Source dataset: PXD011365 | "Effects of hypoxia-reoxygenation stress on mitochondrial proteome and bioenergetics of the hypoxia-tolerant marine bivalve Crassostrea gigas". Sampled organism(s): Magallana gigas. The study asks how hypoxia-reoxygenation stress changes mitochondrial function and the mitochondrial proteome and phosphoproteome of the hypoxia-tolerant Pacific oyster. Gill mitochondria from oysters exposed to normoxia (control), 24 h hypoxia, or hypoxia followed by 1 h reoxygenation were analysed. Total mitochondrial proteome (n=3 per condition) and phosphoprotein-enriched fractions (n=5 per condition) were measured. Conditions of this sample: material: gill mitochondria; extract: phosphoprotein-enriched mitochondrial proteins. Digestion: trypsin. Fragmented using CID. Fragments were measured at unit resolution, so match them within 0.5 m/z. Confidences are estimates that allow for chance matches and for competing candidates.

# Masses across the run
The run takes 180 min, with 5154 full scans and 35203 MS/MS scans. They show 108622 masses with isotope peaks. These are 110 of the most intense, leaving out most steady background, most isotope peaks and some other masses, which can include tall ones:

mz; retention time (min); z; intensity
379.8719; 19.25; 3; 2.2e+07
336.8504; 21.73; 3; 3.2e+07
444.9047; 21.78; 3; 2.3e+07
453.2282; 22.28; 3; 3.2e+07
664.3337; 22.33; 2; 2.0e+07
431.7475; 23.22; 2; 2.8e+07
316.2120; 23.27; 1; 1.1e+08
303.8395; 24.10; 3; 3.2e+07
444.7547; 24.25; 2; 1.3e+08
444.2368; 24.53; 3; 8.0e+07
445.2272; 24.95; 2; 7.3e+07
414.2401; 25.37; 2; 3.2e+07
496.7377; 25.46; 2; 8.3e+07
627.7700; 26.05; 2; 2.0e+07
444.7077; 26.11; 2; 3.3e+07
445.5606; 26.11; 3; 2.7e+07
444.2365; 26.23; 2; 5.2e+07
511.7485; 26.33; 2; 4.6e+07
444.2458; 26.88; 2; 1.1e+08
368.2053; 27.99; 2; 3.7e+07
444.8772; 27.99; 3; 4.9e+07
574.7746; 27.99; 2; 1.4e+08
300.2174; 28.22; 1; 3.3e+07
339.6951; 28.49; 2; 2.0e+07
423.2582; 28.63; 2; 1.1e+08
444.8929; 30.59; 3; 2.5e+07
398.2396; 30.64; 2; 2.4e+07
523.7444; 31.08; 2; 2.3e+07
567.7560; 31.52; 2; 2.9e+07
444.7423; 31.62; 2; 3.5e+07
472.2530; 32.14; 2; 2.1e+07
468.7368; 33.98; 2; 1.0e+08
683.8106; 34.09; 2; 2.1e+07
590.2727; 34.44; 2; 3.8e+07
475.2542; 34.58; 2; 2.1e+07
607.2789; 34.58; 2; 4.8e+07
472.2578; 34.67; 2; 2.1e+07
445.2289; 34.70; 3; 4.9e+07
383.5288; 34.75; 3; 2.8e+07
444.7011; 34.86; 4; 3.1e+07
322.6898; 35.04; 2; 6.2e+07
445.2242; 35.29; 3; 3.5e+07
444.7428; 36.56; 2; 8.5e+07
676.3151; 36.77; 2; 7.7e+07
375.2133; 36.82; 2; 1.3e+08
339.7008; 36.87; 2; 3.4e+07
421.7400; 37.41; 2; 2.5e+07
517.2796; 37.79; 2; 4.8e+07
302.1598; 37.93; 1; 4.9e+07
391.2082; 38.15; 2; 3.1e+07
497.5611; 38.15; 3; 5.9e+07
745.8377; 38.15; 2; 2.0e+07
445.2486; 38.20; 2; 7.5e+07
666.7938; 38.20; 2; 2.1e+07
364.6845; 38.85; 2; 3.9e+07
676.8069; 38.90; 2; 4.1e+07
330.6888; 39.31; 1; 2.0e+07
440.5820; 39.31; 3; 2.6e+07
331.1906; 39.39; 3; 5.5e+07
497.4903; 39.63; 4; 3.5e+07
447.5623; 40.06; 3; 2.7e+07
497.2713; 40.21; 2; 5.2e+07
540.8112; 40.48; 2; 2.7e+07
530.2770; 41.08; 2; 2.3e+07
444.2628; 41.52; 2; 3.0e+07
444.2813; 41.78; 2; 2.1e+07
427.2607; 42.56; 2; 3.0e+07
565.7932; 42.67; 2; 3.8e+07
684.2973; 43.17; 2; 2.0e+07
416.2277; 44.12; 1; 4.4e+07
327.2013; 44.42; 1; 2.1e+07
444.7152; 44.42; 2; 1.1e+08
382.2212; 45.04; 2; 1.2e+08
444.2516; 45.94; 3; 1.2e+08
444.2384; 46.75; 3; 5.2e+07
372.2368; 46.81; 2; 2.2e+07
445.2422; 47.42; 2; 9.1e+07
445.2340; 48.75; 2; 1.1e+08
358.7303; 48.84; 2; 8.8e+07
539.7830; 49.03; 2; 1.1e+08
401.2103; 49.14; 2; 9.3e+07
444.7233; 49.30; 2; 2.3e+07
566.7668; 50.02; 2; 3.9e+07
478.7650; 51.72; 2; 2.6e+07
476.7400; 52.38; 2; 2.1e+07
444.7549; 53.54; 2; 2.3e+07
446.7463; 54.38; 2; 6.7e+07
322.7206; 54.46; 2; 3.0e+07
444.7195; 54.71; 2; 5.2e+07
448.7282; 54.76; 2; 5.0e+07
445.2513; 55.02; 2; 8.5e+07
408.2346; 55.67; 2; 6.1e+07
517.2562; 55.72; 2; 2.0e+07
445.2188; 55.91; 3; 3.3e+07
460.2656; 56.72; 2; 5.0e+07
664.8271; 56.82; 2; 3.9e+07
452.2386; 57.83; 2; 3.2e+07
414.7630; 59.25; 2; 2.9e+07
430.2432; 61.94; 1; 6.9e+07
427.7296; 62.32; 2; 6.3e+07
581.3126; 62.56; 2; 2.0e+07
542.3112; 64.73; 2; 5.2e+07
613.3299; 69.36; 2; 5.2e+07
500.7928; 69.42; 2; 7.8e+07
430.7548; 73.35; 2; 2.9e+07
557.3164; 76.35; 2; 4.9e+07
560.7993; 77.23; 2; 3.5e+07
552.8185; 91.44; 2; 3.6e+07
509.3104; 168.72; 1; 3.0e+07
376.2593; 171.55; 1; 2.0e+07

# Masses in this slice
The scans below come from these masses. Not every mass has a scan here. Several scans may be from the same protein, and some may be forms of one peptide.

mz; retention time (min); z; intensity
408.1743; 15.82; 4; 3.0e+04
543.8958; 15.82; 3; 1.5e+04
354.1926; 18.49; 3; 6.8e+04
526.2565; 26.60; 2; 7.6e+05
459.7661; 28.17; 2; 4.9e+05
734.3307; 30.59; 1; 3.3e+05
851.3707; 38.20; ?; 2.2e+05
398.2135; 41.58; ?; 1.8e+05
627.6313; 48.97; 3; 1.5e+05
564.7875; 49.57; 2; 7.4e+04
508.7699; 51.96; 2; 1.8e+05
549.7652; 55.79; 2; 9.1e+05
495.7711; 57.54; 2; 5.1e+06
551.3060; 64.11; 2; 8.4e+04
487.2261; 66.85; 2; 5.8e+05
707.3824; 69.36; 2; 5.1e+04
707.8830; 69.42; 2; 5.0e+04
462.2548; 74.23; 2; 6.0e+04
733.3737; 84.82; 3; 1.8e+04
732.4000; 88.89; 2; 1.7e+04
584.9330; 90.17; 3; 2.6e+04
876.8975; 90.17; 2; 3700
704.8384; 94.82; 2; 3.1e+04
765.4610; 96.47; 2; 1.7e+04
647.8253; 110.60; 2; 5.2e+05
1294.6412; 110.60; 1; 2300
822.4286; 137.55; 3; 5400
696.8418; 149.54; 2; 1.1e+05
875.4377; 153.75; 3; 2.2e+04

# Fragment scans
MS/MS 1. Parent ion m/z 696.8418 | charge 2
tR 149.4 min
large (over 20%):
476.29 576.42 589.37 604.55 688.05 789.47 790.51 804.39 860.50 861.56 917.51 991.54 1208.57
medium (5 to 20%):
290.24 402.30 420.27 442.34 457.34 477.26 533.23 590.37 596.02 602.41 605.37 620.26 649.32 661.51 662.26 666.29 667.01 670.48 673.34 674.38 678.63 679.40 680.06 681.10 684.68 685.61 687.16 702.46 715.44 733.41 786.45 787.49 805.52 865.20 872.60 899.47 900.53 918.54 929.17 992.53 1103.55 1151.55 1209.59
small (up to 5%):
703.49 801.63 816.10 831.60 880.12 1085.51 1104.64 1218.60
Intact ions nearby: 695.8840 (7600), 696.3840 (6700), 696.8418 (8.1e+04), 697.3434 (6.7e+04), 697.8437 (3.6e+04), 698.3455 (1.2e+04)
Explained peaks:
  290.24 y2
  476.29 y3
  589.37 y4
  702.46 y5
  789.47 y6
  860.50 y7
  991.54 y8
  1151.55 y9
  576.42 y9^2+
  1208.57 y10
  661.51 y11^2+
  402.30 b4
  533.23 b5
  804.39 b8
  917.51 b9
  1103.55 b10
  1218.60 b11
  673.34 b7-H2O
  786.45 b8-H2O
  899.47 b9-H2O
  1085.51 b10-H2O
  688.05 prec-H2O^2+
  477.26 y3 M+1
  590.37 y4 M+1
  703.49 y5 M+1
  787.49 b8-H2O M+1
  790.51 y6 M+1
  805.52 b8 M+1
  861.56 y7 M+1
  900.53 b9-H2O M+1
  918.54 b9 M+1
  992.53 y8 M+1
  1104.64 b10 M+1
  1209.59 y10 M+1
Candidates, best first: {"ALGC[Carbamidomethyl]MASLIWDR": "99%"}
From: Citrate synthase (A0A8W8MWR9, Magallana gigas)

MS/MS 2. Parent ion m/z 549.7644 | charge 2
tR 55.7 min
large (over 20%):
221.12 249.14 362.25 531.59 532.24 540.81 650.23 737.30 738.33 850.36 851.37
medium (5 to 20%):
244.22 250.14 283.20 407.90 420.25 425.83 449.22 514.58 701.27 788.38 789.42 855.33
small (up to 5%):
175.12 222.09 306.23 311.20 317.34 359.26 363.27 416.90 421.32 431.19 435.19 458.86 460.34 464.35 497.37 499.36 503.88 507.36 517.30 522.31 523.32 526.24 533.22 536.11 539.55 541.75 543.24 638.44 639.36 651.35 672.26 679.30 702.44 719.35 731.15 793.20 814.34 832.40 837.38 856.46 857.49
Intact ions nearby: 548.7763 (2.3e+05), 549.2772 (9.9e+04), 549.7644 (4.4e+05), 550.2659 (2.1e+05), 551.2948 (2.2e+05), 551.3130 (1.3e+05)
Explained peaks:
  175.12 y1
  306.23 y2
  420.25 y3
  650.23 y5
  737.30 y6
  850.36 y7
  425.83 y7^2+
  499.36 y8^2+
  249.14 b2
  362.25 b3
  449.22 b4
  679.30 b6
  719.35 y6-H2O
  832.40 y7-H2O
  431.19 b4-H2O
  221.12 a2
  532.24 b5-H2O or y4-NH3
  540.81 prec-H2O^2+
  363.27 b3 M+1
  738.33 y6 M+1
  851.37 y7 M+1
Candidates, best first: {"TFISTENMR": "99%"}
From: phosphoenolpyruvate carboxykinase (GTP) (A0A8W8KGD5, Magallana gigas)

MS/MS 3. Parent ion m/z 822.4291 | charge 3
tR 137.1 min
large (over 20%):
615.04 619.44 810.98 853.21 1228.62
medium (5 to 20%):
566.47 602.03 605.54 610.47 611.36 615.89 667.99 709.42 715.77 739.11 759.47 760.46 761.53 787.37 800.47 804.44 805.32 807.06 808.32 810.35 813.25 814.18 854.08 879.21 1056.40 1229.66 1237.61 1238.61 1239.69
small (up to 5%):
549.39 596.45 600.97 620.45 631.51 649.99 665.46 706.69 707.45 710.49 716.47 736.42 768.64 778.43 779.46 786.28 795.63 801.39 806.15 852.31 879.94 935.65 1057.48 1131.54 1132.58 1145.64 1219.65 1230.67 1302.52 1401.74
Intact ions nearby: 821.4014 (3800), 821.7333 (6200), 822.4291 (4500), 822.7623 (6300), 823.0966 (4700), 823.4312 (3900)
Explained peaks:
  1131.54 y11
  1228.62 y12
  615.04 y12^2+
  665.46 y13^2+
  879.21 y17^2+
  596.45 b6
  709.42 b7
  1237.61 b12
  619.44 b12^2+
  667.99 b13^2+
  716.47 b14^2+
  1219.65 b12-H2O
  610.47 b12-H2O^2+
  710.49 b7 M+1
  1132.58 y11 M+1
  1229.66 y12 M+1
  1238.61 b12 M+1
Candidates, best first: {"GGRPDLLPENSTPPPTFAEAIASK": "90%"}
From: PIPK domain-containing protein (A0A8W8P2D9, Magallana gigas)

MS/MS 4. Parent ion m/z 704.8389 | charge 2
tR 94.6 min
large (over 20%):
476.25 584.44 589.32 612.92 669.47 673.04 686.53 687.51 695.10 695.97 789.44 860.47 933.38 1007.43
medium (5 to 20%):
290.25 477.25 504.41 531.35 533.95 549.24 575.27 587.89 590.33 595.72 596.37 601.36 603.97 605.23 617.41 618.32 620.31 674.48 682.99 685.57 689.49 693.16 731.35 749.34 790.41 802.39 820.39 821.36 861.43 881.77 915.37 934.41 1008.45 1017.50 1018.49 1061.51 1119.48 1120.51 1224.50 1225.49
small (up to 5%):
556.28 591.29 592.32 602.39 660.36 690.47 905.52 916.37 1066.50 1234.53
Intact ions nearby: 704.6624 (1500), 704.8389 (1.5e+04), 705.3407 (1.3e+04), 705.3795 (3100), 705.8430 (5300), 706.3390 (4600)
Compared with scan 1, the neutral mass is about 15.99 Da heavier. Recurring here: that scan's y2, y3, y4, y6 and y7. Shifted by that mass: scan 1's b5 to 549.24, b8 to 820.39, b9 to 933.38, b10 to 1119.48, b11 to 1234.53.
Explained peaks:
  290.25 y2
  476.25 y3
  589.32 y4
  789.44 y6
  860.47 y7
  1007.43 y8
  504.41 y8^2+
  584.44 y9^2+
  1224.50 y10
  612.92 y10^2+
  669.47 y11^2+
  549.24 b5
  620.31 b6
  820.39 b8
  933.38 b9
  1119.48 b10
  1234.53 b11
  575.27 y9-H2O^2+
  603.97 y10-H2O^2+
  660.36 y11-H2O^2+
  531.35 b5-H2O
  802.39 b8-H2O
  915.37 b9-H2O
  905.52 a9
  477.25 y3 M+1
  590.33 y4 M+1
  790.41 y6 M+1
  821.36 b8 M+1
  861.43 y7 M+1
  916.37 b9-H2O M+1
  934.41 b9 M+1
  1008.45 y8 M+1
  1120.51 b10 M+1
  1225.49 y10 M+1
Candidates, best first: {"ALGC[Carbamidomethyl]M[Oxidation]ASLIWDR": "99%"}
From: Citrate synthase (A0A8W8MWR9, Magallana gigas)

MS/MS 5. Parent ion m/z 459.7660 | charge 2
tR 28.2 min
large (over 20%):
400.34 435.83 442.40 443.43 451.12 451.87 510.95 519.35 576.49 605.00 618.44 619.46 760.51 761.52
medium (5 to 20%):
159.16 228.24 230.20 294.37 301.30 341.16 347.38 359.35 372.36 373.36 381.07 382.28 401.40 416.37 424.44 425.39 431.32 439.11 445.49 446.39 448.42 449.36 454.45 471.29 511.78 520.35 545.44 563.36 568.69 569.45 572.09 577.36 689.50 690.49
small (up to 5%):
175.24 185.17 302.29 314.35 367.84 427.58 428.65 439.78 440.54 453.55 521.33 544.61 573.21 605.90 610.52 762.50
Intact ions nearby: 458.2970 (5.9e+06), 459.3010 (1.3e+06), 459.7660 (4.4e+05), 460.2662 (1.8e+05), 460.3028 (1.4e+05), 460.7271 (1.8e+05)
Explained peaks:
  347.38 y3
  448.42 y4
  519.35 y5
  618.44 y6
  689.50 y7
  760.51 y8
  381.07 y8^2+
  416.37 y9^2+
  159.16 b2
  230.20 b3
  301.30 b4
  400.34 b5
  471.29 b6
  431.32 y4-NH3
  451.12 prec-H2O^2+
Candidates, best first: {"SAAAVATSLK": "99%"}
From: B-cell linker protein (CGI_10020933, K1PH40, Magallana gigas)

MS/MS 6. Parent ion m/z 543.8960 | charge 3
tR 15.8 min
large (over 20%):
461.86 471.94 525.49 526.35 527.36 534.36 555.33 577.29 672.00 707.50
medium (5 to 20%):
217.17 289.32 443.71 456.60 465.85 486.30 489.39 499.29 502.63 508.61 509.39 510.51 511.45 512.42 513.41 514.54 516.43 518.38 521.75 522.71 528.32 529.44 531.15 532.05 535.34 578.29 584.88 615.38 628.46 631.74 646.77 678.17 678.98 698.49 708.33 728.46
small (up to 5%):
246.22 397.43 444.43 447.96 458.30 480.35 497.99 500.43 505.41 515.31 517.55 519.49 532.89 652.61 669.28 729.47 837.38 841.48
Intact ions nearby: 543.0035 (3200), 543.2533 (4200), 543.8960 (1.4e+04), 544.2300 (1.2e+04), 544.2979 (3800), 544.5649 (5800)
Explained peaks:
  480.35 y4
  577.29 y5
  289.32 y5^2+
  837.38 y7
  584.88 y10^2+
  628.46 y11^2+
  672.00 y12^2+
  707.50 y13^2+
  471.94 y13^3+
  217.17 b2
  461.86 b9^2+
  527.36 b10^2+
  728.46 b14^2+
  698.49 y13-H2O^2+
  578.29 y5 M+1
Candidates, best first: {"SEASSHGHEMPMSSR": "99%"}
From: PIPK domain-containing protein (A0A8W8P2D9, Magallana gigas)

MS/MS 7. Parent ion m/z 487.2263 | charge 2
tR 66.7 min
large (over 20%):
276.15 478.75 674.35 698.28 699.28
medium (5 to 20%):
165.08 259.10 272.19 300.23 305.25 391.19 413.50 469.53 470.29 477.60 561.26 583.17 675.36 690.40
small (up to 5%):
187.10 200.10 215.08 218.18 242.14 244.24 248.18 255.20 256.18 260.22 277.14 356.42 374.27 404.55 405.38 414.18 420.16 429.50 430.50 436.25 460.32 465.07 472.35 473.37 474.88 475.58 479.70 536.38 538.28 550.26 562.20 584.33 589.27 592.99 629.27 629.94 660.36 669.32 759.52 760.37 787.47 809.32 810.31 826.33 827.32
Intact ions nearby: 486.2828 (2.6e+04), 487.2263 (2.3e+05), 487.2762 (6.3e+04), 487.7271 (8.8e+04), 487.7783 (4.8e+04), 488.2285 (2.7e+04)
Explained peaks:
  305.25 y3
  436.25 y4
  583.17 y5
  698.28 y6
  826.33 y7
  276.15 b2
  391.19 b3
  827.32 b7
  259.10 b2-NH3
  584.33 y5 M+1
  699.28 y6 M+1
Candidates, best first: {"FQDFMSAK": "99%"}
From: PIPK domain-containing protein (A0A8W8P2D9, Magallana gigas)

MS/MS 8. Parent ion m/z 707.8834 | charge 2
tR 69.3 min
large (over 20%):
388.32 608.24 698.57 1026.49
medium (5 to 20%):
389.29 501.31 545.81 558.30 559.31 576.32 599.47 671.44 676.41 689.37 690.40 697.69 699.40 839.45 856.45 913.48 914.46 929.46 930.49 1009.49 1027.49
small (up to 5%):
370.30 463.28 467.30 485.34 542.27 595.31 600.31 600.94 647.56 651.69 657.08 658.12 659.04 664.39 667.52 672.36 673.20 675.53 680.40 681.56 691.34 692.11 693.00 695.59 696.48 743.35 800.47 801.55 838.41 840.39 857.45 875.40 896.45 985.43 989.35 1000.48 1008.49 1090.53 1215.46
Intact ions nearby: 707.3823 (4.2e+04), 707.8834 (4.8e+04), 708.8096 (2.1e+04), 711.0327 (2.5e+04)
Explained peaks:
  388.32 y4
  501.31 y5
  558.30 y6
  671.44 y7
  800.47 y8
  929.46 y9
  1000.48 y10
  608.24 y12^2+
  485.34 b5
  743.35 b7
  856.45 b8
  913.48 b9
  1026.49 b10
  370.30 y4-H2O
  467.30 b5-H2O
  838.41 b8-H2O
  839.45 b8-NH3
  896.45 b9-NH3
  1008.49 b10-H2O
  1009.49 b10-NH3
  698.57 prec-H2O^2+
  389.29 y4 M+1
  559.31 y6 M+1
  801.55 y8 M+1
  840.39 b8-NH3 M+1
  857.45 b8 M+1
  914.46 b9 M+1
  930.49 y9 M+1
  1027.49 b10 M+1
Candidates, best first: {"VVNTAEEIGIPGSK as its M+1 isotope": "99%"}
From: Mitochondria-eating protein C-terminal domain-containing protein (A0A8W8LDX3, Magallana gigas)

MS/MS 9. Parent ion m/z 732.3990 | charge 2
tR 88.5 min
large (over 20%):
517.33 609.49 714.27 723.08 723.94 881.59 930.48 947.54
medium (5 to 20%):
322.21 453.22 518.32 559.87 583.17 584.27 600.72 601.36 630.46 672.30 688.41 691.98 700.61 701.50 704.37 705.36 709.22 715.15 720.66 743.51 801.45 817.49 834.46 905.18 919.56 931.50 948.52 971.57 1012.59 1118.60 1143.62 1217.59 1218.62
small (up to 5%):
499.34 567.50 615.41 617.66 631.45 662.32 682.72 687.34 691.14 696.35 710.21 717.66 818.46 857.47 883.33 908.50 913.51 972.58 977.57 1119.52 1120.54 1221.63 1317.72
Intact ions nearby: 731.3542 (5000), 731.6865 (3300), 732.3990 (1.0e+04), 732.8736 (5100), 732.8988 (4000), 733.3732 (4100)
Explained peaks:
  517.33 y5
  630.46 y6
  743.51 y7
  857.47 y8
  971.57 y9
  1118.60 y10
  559.87 y10^2+
  1217.59 y11
  609.49 y11^2+
  834.46 b7
  947.54 b8
  1218.62 b11
  1317.72 b12
  499.34 y5-H2O
  704.37 b6-NH3
  817.49 b7-NH3
  930.48 b8-NH3
  919.56 a8
  518.32 y5 M+1
  631.45 y6 M+1
  818.46 b7-NH3 M+1
  931.50 b8-NH3 M+1
  948.52 b8 M+1
  972.58 y9 M+1
  1119.52 y10 M+1
Candidates, best first: {"FVVM[Oxidation]NNLLPSSVK": "99%"}
From: PIPK domain-containing protein (A0A8W8P2D9, Magallana gigas)

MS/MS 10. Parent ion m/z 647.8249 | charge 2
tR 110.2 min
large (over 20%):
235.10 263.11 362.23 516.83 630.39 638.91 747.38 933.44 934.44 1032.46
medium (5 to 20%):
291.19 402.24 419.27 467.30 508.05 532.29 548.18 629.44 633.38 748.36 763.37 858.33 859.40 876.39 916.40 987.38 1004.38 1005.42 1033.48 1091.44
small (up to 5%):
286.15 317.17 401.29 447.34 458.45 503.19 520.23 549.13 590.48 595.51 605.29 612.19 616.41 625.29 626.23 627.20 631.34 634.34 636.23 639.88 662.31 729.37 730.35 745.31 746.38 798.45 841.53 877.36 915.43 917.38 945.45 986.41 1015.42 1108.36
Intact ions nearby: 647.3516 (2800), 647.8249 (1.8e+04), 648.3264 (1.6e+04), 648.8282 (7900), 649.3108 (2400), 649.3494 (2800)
Explained peaks:
  291.19 y3
  419.27 y4
  532.29 y5
  633.38 y6
  317.17 y6^2+
  747.38 y7
  933.44 y8
  467.30 y8^2+
  1032.46 y9
  516.83 y9^2+
  590.48 y10^2+
  263.11 b2
  362.23 b3
  548.18 b4
  662.31 b5
  763.37 b6
  876.39 b7
  1004.38 b8
  1091.44 b9
  402.24 y4-NH3
  616.41 y6-NH3
  729.37 y7-H2O
  915.43 y8-H2O
  916.40 y8-NH3
  745.31 b6-H2O
  746.38 b6-NH3
  858.33 b7-H2O
  859.40 b7-NH3
  986.41 b8-H2O
  987.38 b8-NH3
  235.10 a2
  520.23 a4
  638.91 prec-H2O^2+
  549.13 b4 M+1
  748.36 y7 M+1
  877.36 b7 M+1
  917.38 y8-NH3 M+1
  934.44 y8 M+1
  1005.42 b8 M+1
  1033.48 y9 M+1
Candidates, best first: {"DFVWNTLQSGK": "99%"}
From: Citrate synthase (A0A8W8MWR9, Magallana gigas)

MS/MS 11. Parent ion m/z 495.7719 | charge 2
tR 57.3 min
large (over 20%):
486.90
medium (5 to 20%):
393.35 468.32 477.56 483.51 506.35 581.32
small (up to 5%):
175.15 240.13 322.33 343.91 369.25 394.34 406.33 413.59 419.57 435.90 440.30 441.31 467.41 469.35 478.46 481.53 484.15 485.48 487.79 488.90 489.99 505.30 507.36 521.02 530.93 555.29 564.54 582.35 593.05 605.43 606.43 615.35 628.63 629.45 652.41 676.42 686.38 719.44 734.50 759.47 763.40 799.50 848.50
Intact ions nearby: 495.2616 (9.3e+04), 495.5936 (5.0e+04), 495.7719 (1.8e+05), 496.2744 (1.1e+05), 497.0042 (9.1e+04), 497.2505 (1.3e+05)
Explained peaks:
  322.33 y2
  393.35 y3
  506.35 y4
  605.43 y5
  734.50 y6
  369.25 b3-NH3
  468.32 b4-NH3
  581.32 b5-NH3
  652.41 b6-NH3
  799.50 b7-NH3
  486.90 prec-H2O^2+
  394.34 y3 M+1
  469.35 b4-NH3 M+1
  507.36 y4 M+1
  582.35 b5-NH3 M+1
  606.43 y5 M+1
Candidates, best first: {"QQEVIAFR": "99%"}
From: Citrate synthase (A0A8W8MWR9, Magallana gigas)

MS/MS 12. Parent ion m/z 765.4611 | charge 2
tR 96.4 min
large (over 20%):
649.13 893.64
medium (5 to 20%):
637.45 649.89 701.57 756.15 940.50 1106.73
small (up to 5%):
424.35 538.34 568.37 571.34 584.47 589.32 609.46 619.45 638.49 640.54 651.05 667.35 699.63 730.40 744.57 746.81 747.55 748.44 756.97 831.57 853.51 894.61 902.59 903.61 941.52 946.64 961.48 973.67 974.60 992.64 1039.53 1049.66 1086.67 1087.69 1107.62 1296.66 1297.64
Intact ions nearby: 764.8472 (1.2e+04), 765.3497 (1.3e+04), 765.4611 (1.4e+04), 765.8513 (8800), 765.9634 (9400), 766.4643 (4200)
Explained peaks: none made
Candidates, best first: unknown

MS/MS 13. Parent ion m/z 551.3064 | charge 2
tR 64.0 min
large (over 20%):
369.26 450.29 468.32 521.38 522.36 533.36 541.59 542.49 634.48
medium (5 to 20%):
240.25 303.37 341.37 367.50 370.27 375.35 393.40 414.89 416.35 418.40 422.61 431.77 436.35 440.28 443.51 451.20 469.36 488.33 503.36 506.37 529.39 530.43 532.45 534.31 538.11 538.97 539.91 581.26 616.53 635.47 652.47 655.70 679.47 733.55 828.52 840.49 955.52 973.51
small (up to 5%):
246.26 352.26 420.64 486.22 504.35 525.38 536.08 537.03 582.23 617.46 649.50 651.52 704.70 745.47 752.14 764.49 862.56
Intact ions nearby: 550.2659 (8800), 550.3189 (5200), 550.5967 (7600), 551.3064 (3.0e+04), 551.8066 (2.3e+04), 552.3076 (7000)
Explained peaks:
  303.37 y2
  450.29 y3
  521.38 y4
  634.48 y5
  733.55 y6
  367.50 y6^2+
  862.56 y7
  240.25 b2
  369.26 b3
  468.32 b4
  581.26 b5
  652.47 b6
  955.52 b8
  352.26 b3-NH3
  440.28 a4
  370.27 b3 M+1
  451.20 y3 M+1
  469.36 b4 M+1
  522.36 y4 M+1
  582.23 b5 M+1
Candidates, best first: {"[Gln->pyro-Glu]-QQEVIAFRK": "99%"}
From: Citrate synthase (A0A8W8MWR9, Magallana gigas)

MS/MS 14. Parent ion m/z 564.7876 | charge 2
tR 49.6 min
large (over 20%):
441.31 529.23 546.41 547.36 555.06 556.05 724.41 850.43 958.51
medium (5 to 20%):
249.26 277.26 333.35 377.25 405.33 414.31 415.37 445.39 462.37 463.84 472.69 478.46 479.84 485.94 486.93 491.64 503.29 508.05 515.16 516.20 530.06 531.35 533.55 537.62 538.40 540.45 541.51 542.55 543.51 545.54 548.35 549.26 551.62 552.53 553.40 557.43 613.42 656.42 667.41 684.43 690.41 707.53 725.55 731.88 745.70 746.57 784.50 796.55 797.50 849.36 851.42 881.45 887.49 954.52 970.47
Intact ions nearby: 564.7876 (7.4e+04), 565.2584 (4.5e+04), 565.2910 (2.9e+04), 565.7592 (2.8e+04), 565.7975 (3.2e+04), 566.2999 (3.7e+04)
Explained peaks:
  333.35 y3
  462.37 y4
  724.41 y6
  887.49 y7
  958.51 y8
  479.84 y8^2+
  529.23 y9^2+
  405.33 b4
  667.41 b6
  796.55 b7
  954.52 b9
  377.25 a4
  556.05 prec-H2O^2+
  725.55 y6 M+1
  797.50 b7 M+1
Candidates, best first: {"AVAYYVESAR": "99%"}
From: Lipase domain-containing protein (A0A8W8J715, Magallana gigas)

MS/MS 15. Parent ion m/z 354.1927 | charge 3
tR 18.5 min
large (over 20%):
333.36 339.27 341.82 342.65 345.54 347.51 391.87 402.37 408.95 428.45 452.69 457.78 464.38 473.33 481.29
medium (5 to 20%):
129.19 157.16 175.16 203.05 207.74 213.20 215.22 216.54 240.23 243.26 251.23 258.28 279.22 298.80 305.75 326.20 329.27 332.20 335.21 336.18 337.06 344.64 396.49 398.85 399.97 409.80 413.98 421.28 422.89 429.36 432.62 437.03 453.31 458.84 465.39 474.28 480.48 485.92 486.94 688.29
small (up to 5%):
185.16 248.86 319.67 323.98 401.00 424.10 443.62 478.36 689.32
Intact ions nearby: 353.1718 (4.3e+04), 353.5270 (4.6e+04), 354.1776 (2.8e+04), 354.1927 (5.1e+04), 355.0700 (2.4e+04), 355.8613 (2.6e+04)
Explained peaks: none made
Candidates, best first: none found

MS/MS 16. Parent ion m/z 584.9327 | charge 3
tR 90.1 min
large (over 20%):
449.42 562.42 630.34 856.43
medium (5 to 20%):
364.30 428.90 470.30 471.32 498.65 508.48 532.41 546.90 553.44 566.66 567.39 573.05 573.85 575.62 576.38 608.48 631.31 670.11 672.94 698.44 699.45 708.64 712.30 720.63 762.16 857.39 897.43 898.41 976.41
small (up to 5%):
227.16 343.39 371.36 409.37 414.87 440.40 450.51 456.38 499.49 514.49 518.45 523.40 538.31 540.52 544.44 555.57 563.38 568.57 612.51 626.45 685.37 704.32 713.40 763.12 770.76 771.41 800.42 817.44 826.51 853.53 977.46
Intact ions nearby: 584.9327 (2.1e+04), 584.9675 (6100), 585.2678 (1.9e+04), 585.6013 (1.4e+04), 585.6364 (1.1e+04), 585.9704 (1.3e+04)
Explained peaks:
  409.37 y3
  538.31 y4
  685.37 y5
  800.42 y6
  897.43 y7
  449.42 y7^2+
  562.42 y9^2+
  630.34 b5
  856.43 b7
  428.90 b7^2+
  608.48 b10^2+
  672.94 b11^2+
  553.44 y9-H2O^2+
  631.31 b5 M+1
  857.39 b7 M+1
  898.41 y7 M+1
Candidates, best first: {"YHTDIPEPDFEAYR": "99%"}
From: Cytochrome b-c1 complex subunit Rieske, mitochondrial (C9WSW8, Magallana gigas)

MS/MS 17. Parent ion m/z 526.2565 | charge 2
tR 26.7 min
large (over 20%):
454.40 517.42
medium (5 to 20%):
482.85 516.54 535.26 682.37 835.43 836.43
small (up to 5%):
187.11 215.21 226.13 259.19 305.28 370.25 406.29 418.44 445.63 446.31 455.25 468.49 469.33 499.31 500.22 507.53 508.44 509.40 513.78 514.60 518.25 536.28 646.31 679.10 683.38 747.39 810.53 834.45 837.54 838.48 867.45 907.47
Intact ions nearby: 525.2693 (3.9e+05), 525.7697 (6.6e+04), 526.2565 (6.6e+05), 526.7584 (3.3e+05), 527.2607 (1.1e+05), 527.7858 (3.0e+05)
Explained peaks:
  305.28 y3
  406.29 y4
  535.26 y5
  682.37 y6
  454.40 y8^2+
  482.85 y9^2+
  370.25 b4
  646.31 b6
  747.39 b7
  834.45 b8
  536.28 y5 M+1
  683.38 y6 M+1
Candidates, best first: {"SGPQFETSAK": "99%"}
From: protein-tyrosine-phosphatase (CGI_10007013, K1QU94, Magallana gigas)

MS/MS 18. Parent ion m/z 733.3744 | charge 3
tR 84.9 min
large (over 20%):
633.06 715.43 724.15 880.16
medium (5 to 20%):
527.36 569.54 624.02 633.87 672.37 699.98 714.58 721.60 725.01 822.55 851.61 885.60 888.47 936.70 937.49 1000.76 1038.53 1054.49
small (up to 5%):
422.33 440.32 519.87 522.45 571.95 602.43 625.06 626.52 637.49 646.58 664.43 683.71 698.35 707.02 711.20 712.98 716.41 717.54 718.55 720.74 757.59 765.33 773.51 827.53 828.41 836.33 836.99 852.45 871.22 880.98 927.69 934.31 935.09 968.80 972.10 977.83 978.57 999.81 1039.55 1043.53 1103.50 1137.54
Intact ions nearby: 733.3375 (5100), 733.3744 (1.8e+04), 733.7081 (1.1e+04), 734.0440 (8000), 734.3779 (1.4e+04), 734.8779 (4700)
Explained peaks:
  527.36 y5
  664.43 y6
  822.55 y8
  1038.53 y10
  1137.54 y11
  851.61 y16^2+
  880.16 y17^2+
  936.70 y18^2+
  972.10 y19^2+
  1000.76 y20^2+
  699.98 y21^3+
  440.32 b5
  1039.55 y10 M+1
Candidates, best first: {"TPGALGSTFQTVTDSAHPVSPK": "99%"}
From: a variant or close relative of PIPK domain-containing protein (A0A8W8P2D9, Magallana gigas)

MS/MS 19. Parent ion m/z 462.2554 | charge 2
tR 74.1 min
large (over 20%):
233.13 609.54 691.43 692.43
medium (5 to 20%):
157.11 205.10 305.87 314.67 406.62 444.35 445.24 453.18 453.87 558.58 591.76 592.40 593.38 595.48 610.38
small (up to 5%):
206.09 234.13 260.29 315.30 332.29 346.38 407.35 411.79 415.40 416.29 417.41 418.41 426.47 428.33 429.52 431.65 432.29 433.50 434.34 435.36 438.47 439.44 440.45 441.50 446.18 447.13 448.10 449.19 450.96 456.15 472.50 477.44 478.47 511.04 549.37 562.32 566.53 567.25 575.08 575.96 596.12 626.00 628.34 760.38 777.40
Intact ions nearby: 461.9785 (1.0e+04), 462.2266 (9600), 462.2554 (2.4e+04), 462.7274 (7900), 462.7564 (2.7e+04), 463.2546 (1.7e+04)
Explained peaks:
  407.35 y3
  478.47 y4
  592.40 y5
  691.43 y6
  411.79 y7^2+
  233.13 b2
  332.29 b3
  777.40 b7
  205.10 a2
  453.18 prec-H2O^2+
  593.38 y5 M+1
  692.43 y6 M+1
Candidates, best first: {"TMVNAFLK": "99%"}
From: Coenzyme Q-binding protein COQ10-like protein B, mitochondrial (CGI_10020149, K1R646, Magallana gigas)

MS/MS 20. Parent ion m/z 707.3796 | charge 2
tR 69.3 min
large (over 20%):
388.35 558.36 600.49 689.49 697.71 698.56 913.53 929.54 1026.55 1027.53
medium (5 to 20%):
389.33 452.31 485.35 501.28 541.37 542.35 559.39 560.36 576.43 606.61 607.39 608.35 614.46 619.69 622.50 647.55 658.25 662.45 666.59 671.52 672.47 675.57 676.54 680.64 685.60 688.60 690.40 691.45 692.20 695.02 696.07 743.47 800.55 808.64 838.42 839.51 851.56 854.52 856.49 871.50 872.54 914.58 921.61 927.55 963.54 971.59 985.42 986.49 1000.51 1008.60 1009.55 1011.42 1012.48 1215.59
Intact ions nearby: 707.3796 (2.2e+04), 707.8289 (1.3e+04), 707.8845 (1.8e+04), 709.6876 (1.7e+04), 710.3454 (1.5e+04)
Explained peaks:
  388.35 y4
  501.28 y5
  558.36 y6
  671.52 y7
  800.55 y8
  929.54 y9
  1000.51 y10
  1215.59 y12
  485.35 b5
  614.46 b6
  743.47 b7
  856.49 b8
  913.53 b9
  1026.55 b10
  541.37 y6-NH3
  838.42 b8-H2O
  839.51 b8-NH3
  1008.60 b10-H2O
  1009.55 b10-NH3
  698.56 prec-H2O^2+
  389.33 y4 M+1
  559.39 y6 M+1
  672.47 y7 M+1
  914.58 b9 M+1
  1027.53 b10 M+1
Candidates, best first: {"VVNTAEEIGIPGSK": "99%"}
From: Mitochondria-eating protein C-terminal domain-containing protein (A0A8W8LDX3, Magallana gigas)

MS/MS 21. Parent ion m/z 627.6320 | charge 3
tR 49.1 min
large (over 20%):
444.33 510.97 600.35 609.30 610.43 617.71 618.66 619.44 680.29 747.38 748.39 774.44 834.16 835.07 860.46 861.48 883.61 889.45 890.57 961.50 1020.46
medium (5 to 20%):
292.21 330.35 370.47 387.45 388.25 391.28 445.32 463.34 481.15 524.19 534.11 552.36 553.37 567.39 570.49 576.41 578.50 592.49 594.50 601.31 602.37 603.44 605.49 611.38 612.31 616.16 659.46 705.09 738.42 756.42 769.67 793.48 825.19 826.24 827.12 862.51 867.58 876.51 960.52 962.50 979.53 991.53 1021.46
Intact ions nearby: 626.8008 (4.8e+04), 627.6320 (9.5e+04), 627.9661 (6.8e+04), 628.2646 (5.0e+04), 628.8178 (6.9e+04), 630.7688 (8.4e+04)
Explained peaks:
  659.46 y6
  567.39 y10^2+
  769.67 y13^2+
  827.12 y14^2+
  883.61 y15^2+
  747.38 b6
  867.58 b15^2+
  600.35 b5-H2O
  601.31 b5-H2O M+1
  748.39 b6 M+1
Candidates, best first: {"NIDQFENC[Carbamidomethyl]TVIDGNLK as its M+1 isotope": "98%"}
From: receptor protein-tyrosine kinase (EGFR, A0A059PB47, Magallana gigas)

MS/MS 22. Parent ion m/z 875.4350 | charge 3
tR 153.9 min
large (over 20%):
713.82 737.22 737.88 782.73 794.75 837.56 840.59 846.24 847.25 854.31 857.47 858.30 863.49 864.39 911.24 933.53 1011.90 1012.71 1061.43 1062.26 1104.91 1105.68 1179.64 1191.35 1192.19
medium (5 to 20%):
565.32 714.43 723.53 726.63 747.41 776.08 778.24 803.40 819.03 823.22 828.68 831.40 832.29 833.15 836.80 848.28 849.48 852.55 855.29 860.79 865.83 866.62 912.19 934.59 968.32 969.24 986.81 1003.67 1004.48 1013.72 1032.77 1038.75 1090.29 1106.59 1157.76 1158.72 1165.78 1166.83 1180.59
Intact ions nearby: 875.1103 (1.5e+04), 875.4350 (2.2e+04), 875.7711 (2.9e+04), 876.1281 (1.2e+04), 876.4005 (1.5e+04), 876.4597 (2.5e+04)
Explained peaks:
  747.41 y7
  933.53 y8
  1179.64 y10
  782.73 y13^2+
  911.24 y15^2+
  1011.90 y17^2+
  737.22 y19^3+
  1191.35 y21^2+
  794.75 y21^3+
  803.40 b8
  846.24 b15^2+ or y14^2+
  934.59 y8 M+1
  1180.59 y10 M+1
Candidates, best first: {"ELGDSVSDEKLRDFVWNTLQSGK as its M+1 isotope": "75%", "ELGDSVSDEKLR[Deamidated]DFVWNTLQSGK": "10%", "anything else": "15%"}
From: Citrate synthase (A0A8W8MWR9, Magallana gigas)

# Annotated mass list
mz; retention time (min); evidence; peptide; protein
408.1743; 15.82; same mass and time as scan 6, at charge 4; SEASSHGHEMPMSSR; PIPK domain-containing protein (A0A8W8P2D9)
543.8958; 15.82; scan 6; SEASSHGHEMPMSSR; PIPK domain-containing protein (A0A8W8P2D9)
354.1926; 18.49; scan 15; unknown; -
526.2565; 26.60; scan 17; SGPQFETSAK; protein-tyrosine-phosphatase (K1QU94)
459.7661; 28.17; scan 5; SAAAVATSLK; B-cell linker protein (K1PH40)
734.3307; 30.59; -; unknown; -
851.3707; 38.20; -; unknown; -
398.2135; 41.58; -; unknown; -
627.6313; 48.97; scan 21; NIDQFENC[Carbamidomethyl]TVIDGNLK as its M+1 isotope; EGFR
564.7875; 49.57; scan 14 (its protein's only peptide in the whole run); AVAYYVESAR; Lipase domain-containing protein (A0A8W8J715) (rests on one peptide)
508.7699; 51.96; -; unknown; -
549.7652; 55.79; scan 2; TFISTENMR; phosphoenolpyruvate carboxykinase (GTP) (A0A8W8KGD5)
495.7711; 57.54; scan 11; QQEVIAFR; Citrate synthase (A0A8W8MWR9)
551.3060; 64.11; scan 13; [Gln->pyro-Glu]-QQEVIAFRK; Citrate synthase (A0A8W8MWR9)
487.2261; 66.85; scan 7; FQDFMSAK; PIPK domain-containing protein (A0A8W8P2D9)
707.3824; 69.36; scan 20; VVNTAEEIGIPGSK; Mitochondria-eating protein C-terminal domain-containing protein (A0A8W8LDX3)
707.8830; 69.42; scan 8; VVNTAEEIGIPGSK as its M+1 isotope; Mitochondria-eating protein C-terminal domain-containing protein (A0A8W8LDX3)
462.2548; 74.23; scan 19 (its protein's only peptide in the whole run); TMVNAFLK; Coenzyme Q-binding protein COQ10-like protein B, mitochondrial (K1R646) (rests on one peptide)
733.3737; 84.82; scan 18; TPGALGSTFQTVTDSAHPVSPK; a variant or close relative of PIPK domain-containing protein (A0A8W8P2D9)
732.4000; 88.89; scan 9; FVVM[Oxidation]NNLLPSSVK; PIPK domain-containing protein (A0A8W8P2D9)
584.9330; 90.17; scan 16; YHTDIPEPDFEAYR; Cytochrome b-c1 complex subunit Rieske, mitochondrial (C9WSW8)
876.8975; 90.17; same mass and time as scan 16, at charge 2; YHTDIPEPDFEAYR; Cytochrome b-c1 complex subunit Rieske, mitochondrial (C9WSW8)
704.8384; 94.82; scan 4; ALGC[Carbamidomethyl]M[Oxidation]ASLIWDR; Citrate synthase (A0A8W8MWR9)
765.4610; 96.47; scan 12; unknown; -
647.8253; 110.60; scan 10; DFVWNTLQSGK; Citrate synthase (A0A8W8MWR9)
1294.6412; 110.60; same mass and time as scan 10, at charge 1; DFVWNTLQSGK; Citrate synthase (A0A8W8MWR9)
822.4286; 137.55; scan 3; GGRPDLLPENSTPPPTFAEAIASK; PIPK domain-containing protein (A0A8W8P2D9)
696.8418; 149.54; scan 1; ALGC[Carbamidomethyl]MASLIWDR; Citrate synthase (A0A8W8MWR9)
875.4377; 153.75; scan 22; ELGDSVSDEKLRDFVWNTLQSGK as its M+1 isotope (uncertain); Citrate synthase (A0A8W8MWR9)

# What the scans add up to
- Scans 1, 4, 10, 11, 13 and 22: 5 peptides of Citrate synthase (A0A8W8MWR9, Magallana gigas). These scans cover residues 47-55, 320-342 and 431-442 of its 479 residues.
- Scans 3, 6, 7, 9 and 18: 5 peptides of PIPK domain-containing protein (A0A8W8P2D9, Magallana gigas) or of its close relatives.